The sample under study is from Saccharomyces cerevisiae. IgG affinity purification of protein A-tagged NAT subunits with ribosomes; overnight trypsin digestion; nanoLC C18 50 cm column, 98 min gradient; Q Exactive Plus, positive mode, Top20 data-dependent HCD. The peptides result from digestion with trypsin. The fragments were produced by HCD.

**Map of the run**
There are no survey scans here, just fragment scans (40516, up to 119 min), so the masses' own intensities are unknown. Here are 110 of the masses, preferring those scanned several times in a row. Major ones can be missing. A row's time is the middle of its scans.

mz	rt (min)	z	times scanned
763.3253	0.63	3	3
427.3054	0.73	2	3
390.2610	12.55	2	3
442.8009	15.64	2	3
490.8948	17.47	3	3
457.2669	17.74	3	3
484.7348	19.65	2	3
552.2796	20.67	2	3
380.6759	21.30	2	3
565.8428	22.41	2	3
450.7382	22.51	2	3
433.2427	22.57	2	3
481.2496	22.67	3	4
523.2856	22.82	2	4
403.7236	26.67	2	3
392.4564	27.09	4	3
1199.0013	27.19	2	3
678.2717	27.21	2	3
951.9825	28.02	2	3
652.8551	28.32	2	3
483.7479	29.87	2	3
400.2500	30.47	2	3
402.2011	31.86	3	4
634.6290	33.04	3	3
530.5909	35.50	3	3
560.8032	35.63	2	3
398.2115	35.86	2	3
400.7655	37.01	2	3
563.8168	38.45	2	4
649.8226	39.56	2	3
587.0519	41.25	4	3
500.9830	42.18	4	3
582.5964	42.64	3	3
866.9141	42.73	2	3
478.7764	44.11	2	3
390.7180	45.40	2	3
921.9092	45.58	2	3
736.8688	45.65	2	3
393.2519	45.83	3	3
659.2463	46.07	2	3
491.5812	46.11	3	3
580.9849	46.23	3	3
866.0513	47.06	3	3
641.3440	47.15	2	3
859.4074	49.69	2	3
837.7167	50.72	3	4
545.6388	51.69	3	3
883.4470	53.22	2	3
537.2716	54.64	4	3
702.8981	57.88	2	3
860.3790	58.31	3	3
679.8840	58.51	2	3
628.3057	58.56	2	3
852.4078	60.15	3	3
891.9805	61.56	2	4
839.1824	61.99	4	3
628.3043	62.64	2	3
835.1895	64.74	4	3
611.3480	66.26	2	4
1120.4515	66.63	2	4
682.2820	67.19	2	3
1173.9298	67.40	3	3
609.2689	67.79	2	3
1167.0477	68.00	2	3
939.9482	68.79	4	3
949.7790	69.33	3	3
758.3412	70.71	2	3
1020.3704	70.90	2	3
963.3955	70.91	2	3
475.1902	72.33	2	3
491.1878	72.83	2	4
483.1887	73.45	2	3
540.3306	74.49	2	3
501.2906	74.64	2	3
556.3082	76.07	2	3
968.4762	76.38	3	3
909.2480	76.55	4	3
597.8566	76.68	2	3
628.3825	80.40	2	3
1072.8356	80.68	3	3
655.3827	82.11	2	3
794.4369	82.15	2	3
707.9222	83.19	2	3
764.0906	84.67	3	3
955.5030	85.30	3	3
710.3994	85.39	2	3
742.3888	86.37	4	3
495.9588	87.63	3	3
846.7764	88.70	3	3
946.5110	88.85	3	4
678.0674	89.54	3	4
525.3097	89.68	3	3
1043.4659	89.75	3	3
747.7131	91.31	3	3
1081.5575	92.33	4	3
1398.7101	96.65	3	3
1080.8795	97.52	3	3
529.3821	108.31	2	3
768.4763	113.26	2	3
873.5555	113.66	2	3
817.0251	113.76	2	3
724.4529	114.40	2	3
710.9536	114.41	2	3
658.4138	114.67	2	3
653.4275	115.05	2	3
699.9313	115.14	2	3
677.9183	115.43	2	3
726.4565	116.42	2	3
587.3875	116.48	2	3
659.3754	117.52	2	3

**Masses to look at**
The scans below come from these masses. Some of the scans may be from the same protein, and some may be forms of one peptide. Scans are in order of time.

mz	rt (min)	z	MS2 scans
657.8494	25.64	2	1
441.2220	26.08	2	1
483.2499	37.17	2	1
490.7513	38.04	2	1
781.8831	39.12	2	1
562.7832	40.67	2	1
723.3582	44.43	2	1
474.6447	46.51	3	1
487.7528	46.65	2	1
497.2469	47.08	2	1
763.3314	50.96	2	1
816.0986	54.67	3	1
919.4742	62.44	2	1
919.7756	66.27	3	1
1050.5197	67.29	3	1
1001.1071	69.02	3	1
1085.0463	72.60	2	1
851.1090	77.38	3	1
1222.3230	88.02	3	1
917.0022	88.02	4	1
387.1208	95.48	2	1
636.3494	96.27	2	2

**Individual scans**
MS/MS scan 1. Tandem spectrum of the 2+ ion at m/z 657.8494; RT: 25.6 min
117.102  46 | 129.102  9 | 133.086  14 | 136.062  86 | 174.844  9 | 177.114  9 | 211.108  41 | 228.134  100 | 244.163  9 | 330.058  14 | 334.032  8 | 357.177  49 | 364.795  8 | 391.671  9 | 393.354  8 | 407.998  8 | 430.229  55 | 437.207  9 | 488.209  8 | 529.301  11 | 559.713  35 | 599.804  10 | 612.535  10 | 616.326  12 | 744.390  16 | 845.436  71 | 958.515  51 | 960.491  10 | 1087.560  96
Peptide: VQEITQSVGPEK
Posterior probability: 0.99
From: Bud site selection protein 20 (BUD20, Q08004)
Matched peaks:
ion	m/z
b2	228.134
y10	1087.560
y8	845.436
y4	430.229
y9	958.515
b3	357.177
b2-NH3	211.108
y7	744.390
y6	616.326
y5	529.301
y11-NH3++	599.804
y1-H2O	129.102

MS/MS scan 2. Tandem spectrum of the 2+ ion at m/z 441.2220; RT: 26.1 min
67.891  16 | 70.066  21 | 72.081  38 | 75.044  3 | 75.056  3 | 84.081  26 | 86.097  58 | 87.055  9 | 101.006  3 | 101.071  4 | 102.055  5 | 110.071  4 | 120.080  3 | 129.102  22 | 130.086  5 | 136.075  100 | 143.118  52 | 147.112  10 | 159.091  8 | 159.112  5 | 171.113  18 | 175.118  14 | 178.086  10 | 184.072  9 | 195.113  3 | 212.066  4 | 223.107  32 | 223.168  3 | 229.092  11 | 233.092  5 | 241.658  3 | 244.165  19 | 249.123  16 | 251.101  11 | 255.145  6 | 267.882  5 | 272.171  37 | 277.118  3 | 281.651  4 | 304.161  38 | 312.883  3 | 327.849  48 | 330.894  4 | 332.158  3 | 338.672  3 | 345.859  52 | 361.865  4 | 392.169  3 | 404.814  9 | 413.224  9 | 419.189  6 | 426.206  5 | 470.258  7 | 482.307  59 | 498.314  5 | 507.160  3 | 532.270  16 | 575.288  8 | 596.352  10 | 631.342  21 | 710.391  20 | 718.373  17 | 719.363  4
Peptide: YSVIDER
Posterior probability: 0.99
From: Ribosome biogenesis protein NOP53 (NOP53, Q12080)
Matched peaks:
ion	m/z
imm. Y	136.075
imm. L/I	86.097
imm. V	72.081
y2	304.161
a2	223.107
y5	631.342
y6	718.373
y4	532.270
y1	175.118
b2	251.101
y3	419.189
imm. E	102.055
b2-H2O	233.092
b3-H2O	332.158

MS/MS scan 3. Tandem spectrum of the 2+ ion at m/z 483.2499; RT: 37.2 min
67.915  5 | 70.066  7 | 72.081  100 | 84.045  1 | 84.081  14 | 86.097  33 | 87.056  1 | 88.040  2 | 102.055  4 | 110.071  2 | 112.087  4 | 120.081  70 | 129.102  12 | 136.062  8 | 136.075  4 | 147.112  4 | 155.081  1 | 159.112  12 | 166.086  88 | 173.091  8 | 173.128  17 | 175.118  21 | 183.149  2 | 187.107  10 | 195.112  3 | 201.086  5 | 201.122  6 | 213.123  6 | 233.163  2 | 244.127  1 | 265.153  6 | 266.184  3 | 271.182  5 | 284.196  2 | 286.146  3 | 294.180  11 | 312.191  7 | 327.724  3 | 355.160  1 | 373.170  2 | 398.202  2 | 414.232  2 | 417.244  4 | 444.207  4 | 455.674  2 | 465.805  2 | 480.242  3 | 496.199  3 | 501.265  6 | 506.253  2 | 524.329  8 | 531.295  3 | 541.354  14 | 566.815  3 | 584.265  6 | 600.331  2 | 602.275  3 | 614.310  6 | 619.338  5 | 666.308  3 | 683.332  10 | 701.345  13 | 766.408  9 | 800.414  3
Peptide: AEKDAVSVF
Posterior probability: 0.98
From: Small ribosomal subunit protein eS24A (RPS24A, P0CX31)
Matched peaks:
ion	m/z
imm. V	72.081
y1	166.086
imm. F	120.081
imm. K-NH3	84.081
b7	701.345
internal VS-CO	159.112
b7-H2O	683.332
internal VS	187.107
a2	173.091
b6	614.310
y2	265.153
b2	201.086
imm. E	102.055
b4	444.207
b8	800.414
internal EKD	373.170
imm. D	88.040
internal KDAV	414.232
internal EKD-H2O	355.160
internal KD	244.127
imm. E-H2O	84.045

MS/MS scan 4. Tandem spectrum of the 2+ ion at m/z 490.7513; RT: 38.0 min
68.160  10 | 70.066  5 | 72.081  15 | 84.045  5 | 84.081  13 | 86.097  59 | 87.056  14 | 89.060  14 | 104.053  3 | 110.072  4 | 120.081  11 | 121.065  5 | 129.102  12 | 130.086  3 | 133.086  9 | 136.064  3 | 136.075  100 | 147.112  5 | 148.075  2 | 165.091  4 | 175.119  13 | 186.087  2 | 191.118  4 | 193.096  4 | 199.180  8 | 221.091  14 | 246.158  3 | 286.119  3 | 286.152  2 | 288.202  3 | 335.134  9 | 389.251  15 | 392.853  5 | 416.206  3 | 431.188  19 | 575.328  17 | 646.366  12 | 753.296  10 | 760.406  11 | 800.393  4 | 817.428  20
Peptide: YGNAWTLR
Posterior probability: 0.99
From: Pre-mRNA-splicing factor RSE1 (RSE1, Q04693)
Matched peaks:
ion	m/z
imm. Y	136.075
imm. L/I	86.097
y7	817.428
y4	575.328
y3	389.251
b2	221.091
imm. N	87.056
y1	175.119
y5	646.366
y6	760.406
b3	335.134
a2	193.096
y2	288.202
internal NA	186.087

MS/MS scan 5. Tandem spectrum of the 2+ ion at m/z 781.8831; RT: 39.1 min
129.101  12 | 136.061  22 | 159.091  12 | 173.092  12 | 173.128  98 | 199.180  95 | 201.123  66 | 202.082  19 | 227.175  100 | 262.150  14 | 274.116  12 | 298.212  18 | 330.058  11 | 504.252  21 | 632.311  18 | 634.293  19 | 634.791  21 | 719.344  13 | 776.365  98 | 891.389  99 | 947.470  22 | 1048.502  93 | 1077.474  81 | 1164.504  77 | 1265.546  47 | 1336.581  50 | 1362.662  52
Peptide: LLATSWDGSQGNASR
Posterior probability: 0.99
From: Ribosome assembly protein RSM22, mitochondrial (RSM22, P36056)
Matched peaks:
ion	m/z
b2	227.175
y9	891.389
y8	776.365
a2	199.180
y10	1077.474
y11	1164.504
y13	1336.581
y12	1265.546
y5	504.252
y6	632.311
b3	298.212
y2	262.150
y7	719.344
internal SW	274.116
internal AT	173.092
imm. W	159.091

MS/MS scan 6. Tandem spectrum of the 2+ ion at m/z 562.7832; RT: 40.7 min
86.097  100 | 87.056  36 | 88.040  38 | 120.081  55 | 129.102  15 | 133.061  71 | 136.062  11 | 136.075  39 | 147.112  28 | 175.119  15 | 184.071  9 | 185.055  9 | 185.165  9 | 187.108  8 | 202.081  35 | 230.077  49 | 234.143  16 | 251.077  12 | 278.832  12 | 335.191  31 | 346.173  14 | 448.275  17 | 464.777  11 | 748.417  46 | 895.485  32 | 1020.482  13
Peptide: NDFSNVLTSK
Posterior probability: 0.99
From: Pre-mRNA-splicing factor RSE1 (RSE1, Q04693)
Matched peaks:
ion	m/z
imm. L/I	86.097
imm. F	120.081
b2	230.077
y7	748.417
imm. D	88.040
a1	87.056
a2	202.081
y8	895.485
y3	335.191
y1	147.112
y4	448.275
y2	234.143
y1-H2O	129.102

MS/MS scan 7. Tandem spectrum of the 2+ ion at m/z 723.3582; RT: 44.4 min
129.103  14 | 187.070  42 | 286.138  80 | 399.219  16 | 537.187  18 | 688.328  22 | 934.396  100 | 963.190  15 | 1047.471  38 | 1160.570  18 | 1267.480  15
Peptide: DAVILGNAEMQER
Posterior probability: 0.90
From: Ribosome assembly protein RSM22, mitochondrial (RSM22, P36056)
Matched peaks:
ion	m/z
y8	934.396
b3	286.138
b2	187.070
y9	1047.471
y10	1160.570
b4	399.219

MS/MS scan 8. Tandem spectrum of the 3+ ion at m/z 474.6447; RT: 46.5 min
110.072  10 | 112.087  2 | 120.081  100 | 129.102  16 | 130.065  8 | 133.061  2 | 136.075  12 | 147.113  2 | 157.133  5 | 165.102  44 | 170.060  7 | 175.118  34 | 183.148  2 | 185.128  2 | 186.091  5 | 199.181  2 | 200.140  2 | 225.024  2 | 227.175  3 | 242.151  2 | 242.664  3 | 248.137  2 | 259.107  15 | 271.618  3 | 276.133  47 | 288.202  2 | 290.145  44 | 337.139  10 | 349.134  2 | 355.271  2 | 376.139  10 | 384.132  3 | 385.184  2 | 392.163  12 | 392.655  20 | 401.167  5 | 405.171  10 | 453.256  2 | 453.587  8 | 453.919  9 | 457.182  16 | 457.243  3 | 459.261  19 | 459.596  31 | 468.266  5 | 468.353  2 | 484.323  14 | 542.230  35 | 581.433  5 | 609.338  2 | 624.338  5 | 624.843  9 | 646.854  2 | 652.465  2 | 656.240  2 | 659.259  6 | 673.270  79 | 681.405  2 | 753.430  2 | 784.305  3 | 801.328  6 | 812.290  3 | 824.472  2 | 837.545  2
Peptide: KLIIIAANTPVLR
Posterior probability: 0.85
Other possibilities: something unlisted, 0.15
From: Large ribosomal subunit protein eL30 (RPL30, P14120)
Matched peaks:
ion	m/z
y1	175.118
y4	484.323
b5	581.433
y4++	242.664
y6-H2O	681.405
y7-NH3	753.430
y2	288.202
b8	837.545
b4	468.353
b6	652.465
imm. R-NH3	112.087
y8-NH3	824.472
b3	355.271

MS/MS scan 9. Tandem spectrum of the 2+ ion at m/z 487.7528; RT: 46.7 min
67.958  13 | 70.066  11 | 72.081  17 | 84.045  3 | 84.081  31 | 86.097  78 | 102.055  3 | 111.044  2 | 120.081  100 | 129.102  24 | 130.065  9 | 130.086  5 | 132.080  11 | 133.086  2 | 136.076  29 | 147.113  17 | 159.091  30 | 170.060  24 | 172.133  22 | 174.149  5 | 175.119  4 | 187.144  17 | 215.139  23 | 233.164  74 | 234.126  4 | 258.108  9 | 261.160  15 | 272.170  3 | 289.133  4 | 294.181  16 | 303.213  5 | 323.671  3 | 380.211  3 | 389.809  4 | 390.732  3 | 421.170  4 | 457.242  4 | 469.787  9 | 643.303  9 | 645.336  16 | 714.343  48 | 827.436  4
Peptide: FLAGEYFK
Posterior probability: 0.99
From: Asparagine--tRNA ligase, mitochondrial (SLM5, P25345)
Matched peaks:
ion	m/z
imm. F	120.081
imm. L/I	86.097
a2	233.164
y6	714.343
imm. K-NH3	84.081
imm. Y	136.076
y1-H2O	129.102
y1	147.113
y2	294.181
b2	261.160
internal AGE	258.108
y5	643.303
y1-NH3	130.086
y7	827.436
y3	457.242
internal AGEY	421.170
imm. E-H2O	84.045
imm. E	102.055

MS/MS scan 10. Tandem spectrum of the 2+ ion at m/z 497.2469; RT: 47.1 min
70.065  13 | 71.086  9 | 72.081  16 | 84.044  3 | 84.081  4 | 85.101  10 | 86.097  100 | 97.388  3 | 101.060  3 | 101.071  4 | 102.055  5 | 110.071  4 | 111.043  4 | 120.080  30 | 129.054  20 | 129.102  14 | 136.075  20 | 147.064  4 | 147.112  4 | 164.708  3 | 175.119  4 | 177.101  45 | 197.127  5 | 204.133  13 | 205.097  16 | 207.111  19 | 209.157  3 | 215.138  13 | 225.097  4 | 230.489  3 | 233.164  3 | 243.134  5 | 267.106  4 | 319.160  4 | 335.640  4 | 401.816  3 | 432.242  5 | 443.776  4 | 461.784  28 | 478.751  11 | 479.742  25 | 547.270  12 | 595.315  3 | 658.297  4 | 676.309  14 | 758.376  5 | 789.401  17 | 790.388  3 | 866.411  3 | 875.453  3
Peptide: GFIEDLDGK
Posterior probability: 0.99
From: Regulator of Ty1 transposition protein 107 (RTT107, P38850)
Matched peaks:
ion	m/z
imm. L/I	86.097
a2	177.101
imm. F	120.080
y7	789.401
b2	205.097
y1-H2O	129.102
y6	676.309
y2	204.133
internal IE-CO	215.138
y5	547.270
imm. E	102.055
internal IE	243.134
y4	432.242
imm. K-NH3	84.081
y6-H2O	658.297
y1	147.112
y3	319.160
imm. E-H2O	84.044

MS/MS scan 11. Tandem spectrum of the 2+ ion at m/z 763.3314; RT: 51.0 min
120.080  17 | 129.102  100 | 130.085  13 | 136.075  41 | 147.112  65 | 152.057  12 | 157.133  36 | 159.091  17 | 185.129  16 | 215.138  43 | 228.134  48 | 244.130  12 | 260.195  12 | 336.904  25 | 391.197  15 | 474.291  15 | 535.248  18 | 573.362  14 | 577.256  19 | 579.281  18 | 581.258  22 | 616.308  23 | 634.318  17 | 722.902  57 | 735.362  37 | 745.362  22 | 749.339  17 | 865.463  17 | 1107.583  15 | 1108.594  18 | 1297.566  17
Peptide: unassigned

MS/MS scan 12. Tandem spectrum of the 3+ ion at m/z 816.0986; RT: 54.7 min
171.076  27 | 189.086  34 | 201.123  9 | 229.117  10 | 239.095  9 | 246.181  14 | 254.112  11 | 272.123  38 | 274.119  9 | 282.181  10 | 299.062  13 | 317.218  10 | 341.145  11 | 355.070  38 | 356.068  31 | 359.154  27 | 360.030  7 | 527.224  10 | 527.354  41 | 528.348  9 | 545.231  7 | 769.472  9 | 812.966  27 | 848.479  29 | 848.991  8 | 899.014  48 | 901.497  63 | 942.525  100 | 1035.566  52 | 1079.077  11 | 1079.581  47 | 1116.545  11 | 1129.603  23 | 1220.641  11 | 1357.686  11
Peptide: STTSWSTASVRPSTLDIEPIAVK
Posterior probability: 0.99
From: Ribosome biogenesis protein NOP53 (NOP53, Q12080)
Matched peaks:
ion	m/z
y18++	942.525
y19++	1035.566
y17++	899.014
y5	527.354
b3-H2O	272.123
b2	189.086
y16++	848.479
b4-H2O	359.154
b2-H2O	171.076
y15++	812.966
y21++	1129.603
y2	246.181
y20++	1079.077
internal LD	229.117
y3	317.218
internal PIA	282.181
internal LD-CO	201.123
internal SW	274.119
b5-H2O	545.231

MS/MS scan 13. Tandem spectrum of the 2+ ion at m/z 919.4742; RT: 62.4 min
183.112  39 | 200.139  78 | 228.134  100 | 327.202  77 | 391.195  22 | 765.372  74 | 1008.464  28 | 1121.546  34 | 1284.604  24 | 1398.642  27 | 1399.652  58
Peptide: QVVINYLENPESAFSK
Posterior probability: 0.90
From: Homeostatic regulator of DAG (CRM2, Q12275)
Matched peaks:
ion	m/z
b2	228.134
a2	200.139
b3	327.202
y7	765.372
y10	1121.546
y9	1008.464
y12	1398.642
y11	1284.604
internal INY	391.195

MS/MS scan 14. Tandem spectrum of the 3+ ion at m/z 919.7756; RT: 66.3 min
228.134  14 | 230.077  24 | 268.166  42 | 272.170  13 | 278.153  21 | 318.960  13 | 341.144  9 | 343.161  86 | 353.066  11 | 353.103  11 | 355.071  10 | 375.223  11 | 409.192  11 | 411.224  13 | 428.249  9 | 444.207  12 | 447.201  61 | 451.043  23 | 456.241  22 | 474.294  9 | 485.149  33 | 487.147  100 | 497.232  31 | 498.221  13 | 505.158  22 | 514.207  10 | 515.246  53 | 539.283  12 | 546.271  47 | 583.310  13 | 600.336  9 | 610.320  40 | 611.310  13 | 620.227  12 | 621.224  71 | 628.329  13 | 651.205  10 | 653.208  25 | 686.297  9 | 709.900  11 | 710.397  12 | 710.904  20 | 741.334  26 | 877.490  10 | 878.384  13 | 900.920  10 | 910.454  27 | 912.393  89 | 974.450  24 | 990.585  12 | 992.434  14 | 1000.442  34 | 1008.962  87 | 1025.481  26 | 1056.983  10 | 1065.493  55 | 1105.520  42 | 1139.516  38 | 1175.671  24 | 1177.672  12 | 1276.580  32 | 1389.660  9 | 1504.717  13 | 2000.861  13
Peptide: no peptide assigned

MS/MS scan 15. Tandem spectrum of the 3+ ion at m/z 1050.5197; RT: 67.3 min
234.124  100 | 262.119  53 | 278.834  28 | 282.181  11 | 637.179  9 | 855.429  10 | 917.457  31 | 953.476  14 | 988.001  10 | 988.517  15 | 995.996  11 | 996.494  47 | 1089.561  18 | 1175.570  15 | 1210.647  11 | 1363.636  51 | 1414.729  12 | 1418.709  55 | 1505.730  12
Peptide: YASYPEHTIIGMPALSPTMTQGNLAAWTK
Posterior probability: 0.90
From: Dihydrolipoyllysine-residue acetyltransferase component of pyruvate dehydrogenase complex, mitochondrial (LAT1, P12695)
Matched peaks:
ion	m/z
y13	1418.709
b12	1363.636
y10	1089.561
y9	988.517
b10	1175.570
y26++	1414.729
y14	1505.730
internal PAL	282.181
y19++	988.001

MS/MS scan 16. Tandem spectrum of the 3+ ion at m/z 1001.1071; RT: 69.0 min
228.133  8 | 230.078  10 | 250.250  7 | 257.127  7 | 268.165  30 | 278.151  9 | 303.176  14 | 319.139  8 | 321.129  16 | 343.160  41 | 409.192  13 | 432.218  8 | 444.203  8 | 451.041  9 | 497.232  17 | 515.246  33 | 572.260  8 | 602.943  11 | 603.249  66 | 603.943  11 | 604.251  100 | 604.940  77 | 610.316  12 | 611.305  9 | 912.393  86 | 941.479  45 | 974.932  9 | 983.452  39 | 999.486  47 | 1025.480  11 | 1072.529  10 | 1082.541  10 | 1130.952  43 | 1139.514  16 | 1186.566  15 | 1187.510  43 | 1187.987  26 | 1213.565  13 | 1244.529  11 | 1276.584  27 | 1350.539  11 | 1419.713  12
Peptide: not identified

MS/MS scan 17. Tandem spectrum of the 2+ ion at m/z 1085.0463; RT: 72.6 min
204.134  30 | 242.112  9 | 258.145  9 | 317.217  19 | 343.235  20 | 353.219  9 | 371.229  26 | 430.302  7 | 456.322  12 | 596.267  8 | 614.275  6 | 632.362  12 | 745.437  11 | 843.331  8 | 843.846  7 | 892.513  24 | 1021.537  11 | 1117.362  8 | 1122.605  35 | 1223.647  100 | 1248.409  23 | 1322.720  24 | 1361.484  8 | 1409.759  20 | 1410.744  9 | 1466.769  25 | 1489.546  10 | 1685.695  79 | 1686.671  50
Peptide: [+42.0106]-SGKASTEGSVTTEFLSDIIGK
Posterior probability: 0.95
From: LSM complex subunit LSM6 (LSM6, Q06406)
Matched peaks:
ion	m/z
y11	1223.647
y10	1122.605
y2	204.134
y14	1466.769
y12	1322.720
y8	892.513
y13	1409.759
y3	317.217
y6	632.362
y7	745.437
y4	430.302

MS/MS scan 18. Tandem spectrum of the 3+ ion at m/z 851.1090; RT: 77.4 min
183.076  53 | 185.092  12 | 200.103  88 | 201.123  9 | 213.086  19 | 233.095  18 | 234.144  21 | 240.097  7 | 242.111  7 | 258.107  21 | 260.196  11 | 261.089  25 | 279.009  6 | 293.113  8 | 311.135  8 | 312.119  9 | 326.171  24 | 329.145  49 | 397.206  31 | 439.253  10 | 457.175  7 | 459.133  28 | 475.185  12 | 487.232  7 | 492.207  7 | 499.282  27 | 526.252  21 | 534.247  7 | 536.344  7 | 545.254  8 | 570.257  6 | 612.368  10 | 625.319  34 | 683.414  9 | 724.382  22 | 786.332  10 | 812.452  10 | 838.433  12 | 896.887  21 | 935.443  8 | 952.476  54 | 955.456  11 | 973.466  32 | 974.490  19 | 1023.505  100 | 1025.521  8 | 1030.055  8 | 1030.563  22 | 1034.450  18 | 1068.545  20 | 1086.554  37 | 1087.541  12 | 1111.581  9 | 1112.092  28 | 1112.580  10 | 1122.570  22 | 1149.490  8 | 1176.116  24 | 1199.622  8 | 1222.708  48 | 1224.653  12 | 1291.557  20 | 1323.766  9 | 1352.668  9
Peptide: EMVDIKQEIIETVANNVVEYSK
Posterior probability: 0.90
From: mRNA-binding protein PUF3 (PUF3, Q07807)
Matched peaks:
ion	m/z
y9	1023.505
y8	952.476
b9	1086.554
y5	625.319
b8	973.466
y3	397.206
b2	261.089
y18-NH3++	1030.563
y6	724.382
y10	1122.570
internal QE	258.107
y4	526.252
y2	234.144
b9-H2O	1068.545
a2	233.095
b4	475.185
y7	838.433
b8-H2O	955.456
internal TV	201.123
y12	1352.668
internal EY	293.113
y18-H2O++	1030.055
b10	1199.622
y8-NH3	935.443
internal QE-H2O	240.097
b4-H2O	457.175
b8++	487.232
b5-H2O	570.257
Likely co-fragmented peptide: AQEYIDAALDHTPTLVEFYILK (3+, m/z 850.78): b2 200.103, y2 260.196, b3 329.145, b4 492.207, y4 536.344, y5 683.414, y6 812.452, y10 1222.708

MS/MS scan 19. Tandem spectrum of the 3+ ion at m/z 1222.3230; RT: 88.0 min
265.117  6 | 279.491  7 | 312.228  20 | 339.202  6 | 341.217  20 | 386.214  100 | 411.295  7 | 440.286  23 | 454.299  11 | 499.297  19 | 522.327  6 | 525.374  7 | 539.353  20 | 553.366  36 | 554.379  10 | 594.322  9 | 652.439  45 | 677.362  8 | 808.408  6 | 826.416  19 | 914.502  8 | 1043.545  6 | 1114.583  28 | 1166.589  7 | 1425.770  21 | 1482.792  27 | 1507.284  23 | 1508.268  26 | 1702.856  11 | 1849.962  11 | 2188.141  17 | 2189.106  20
Peptide: LQVVLVPPSLQATMPIQFGYGPTIAESSQLLPNR
Posterior probability: 0.90
From: Nucleolar protein NET1 (NET1, P47035)
Matched peaks:
ion	m/z
y3	386.214
b6	652.439
b5	553.366
y10	1114.583
y14	1482.792
b4	440.286
y28++	1507.284
y13	1425.770
b3	341.217
internal VVL	312.228
y4	499.297
y20	2188.141
y17	1849.962
y16	1702.856
internal PPSLQA	594.322
y8	914.502
internal VVLV	411.295
a5	525.374
internal PIQ	339.202
y9	1043.545

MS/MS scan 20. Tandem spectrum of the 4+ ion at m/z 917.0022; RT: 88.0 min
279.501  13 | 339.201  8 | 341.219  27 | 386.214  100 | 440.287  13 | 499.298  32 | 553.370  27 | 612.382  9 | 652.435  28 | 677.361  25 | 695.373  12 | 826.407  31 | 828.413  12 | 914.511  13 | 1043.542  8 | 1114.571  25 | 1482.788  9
Same neutral mass as scan 19, at another charge and at about the same time. The peaks in common include scan 19's b5, b6, y3, y4, y8, y9, y10 and y14.
Peptide: LQVVLVPPSLQATMPIQFGYGPTIAESSQLLPNR
Posterior probability: 0.90
From: Nucleolar protein NET1 (NET1, P47035)
Matched peaks:
ion	m/z
y3	386.214
y4	499.298
b6	652.435
b5	553.370
b3	341.219
y10	1114.571
b4	440.287
y8	914.511
y5	612.382
y14	1482.788
y9	1043.542
internal PIQ	339.201

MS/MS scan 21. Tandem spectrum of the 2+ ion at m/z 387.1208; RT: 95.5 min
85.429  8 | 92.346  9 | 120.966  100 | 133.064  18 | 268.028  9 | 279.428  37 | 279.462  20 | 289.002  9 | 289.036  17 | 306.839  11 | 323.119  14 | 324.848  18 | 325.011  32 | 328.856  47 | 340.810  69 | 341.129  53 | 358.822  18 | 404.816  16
Peptide: no reliable match

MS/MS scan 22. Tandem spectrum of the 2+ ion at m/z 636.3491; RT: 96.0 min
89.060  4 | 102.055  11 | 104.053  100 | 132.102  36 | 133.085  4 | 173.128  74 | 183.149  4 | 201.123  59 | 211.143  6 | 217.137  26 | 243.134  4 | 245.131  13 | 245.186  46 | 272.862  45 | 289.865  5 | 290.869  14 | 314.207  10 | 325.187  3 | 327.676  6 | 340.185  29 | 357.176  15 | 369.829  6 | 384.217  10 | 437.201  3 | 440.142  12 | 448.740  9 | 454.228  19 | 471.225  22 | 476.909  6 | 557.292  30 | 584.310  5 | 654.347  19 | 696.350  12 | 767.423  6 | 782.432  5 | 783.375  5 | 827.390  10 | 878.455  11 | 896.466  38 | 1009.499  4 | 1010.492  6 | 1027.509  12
Peptide: TVIENPLEMLL
Posterior probability: 0.99
From: Dihydrolipoyllysine-residue acetyltransferase component of pyruvate dehydrogenase complex, mitochondrial (LAT1, P12695)
Matched peaks:
ion	m/z
imm. M	104.053
a2	173.128
b2	201.123
y2	245.186
b8	896.466
y1	132.102
b5	557.292
internal PLE	340.185
internal ML-CO	217.137
internal PLEM	471.225
internal IENP	454.228
b6	654.347
internal IEN	357.176
internal ML	245.131
b9	1027.509
imm. E	102.055
b8-H2O	878.455
b3	314.207
internal PL	211.143
b9-NH3	1010.492
b7	767.423
internal PLEML	584.310
internal IE	243.134
internal PL-CO	183.149
b9-H2O	1009.499
internal NPL	325.187

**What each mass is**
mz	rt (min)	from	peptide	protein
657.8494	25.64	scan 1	VQEITQSVGPEK	BUD20
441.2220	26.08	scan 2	YSVIDER	NOP53
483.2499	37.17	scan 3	AEKDAVSVF	RPS24A
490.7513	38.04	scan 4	YGNAWTLR	RSE1
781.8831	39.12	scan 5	LLATSWDGSQGNASR	RSM22
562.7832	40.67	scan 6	NDFSNVLTSK	RSE1
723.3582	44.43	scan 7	DAVILGNAEMQER	RSM22
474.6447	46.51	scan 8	KLIIIAANTPVLR	RPL30
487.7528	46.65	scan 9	FLAGEYFK	SLM5
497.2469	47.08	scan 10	GFIEDLDGK	RTT107
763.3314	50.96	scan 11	unknown	-
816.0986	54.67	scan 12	STTSWSTASVRPSTLDIEPIAVK	NOP53
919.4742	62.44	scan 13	QVVINYLENPESAFSK	CRM2
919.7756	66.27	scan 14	unknown	-
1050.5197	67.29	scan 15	YASYPEHTIIGMPALSPTMTQGNLAAWTK	LAT1
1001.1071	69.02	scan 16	unknown	-
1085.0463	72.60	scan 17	[+42.0106]-SGKASTEGSVTTEFLSDIIGK	LSM6
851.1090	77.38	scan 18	EMVDIKQEIIETVANNVVEYSK	PUF3
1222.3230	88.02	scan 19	LQVVLVPPSLQATMPIQFGYGPTIAESSQLLPNR	NET1
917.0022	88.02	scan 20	LQVVLVPPSLQATMPIQFGYGPTIAESSQLLPNR	NET1
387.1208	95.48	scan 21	unknown	-
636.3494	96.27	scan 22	TVIENPLEMLL	LAT1

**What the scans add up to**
- Scans 2 and 12: 2 peptides of Ribosome biogenesis protein NOP53 (NOP53, Q12080). These scans cover residues 193-215 and 387-393 of its 455 residues.
- Scans 4 and 6: 2 peptides of Pre-mRNA-splicing factor RSE1 (RSE1, Q04693). These scans cover residues 449-458 and 1135-1142 of its 1361 residues.
- Scans 5 and 7: 2 peptides of Ribosome assembly protein RSM22, mitochondrial (RSM22, P36056). These scans cover residues 192-204 and 420-434 of its 628 residues.
- Scans 15 and 22: 2 peptides of Dihydrolipoyllysine-residue acetyltransferase component of pyruvate dehydrogenase complex, mitochondrial (LAT1, P12695). These scans cover residues 28-56 and 472-482 of its 482 residues.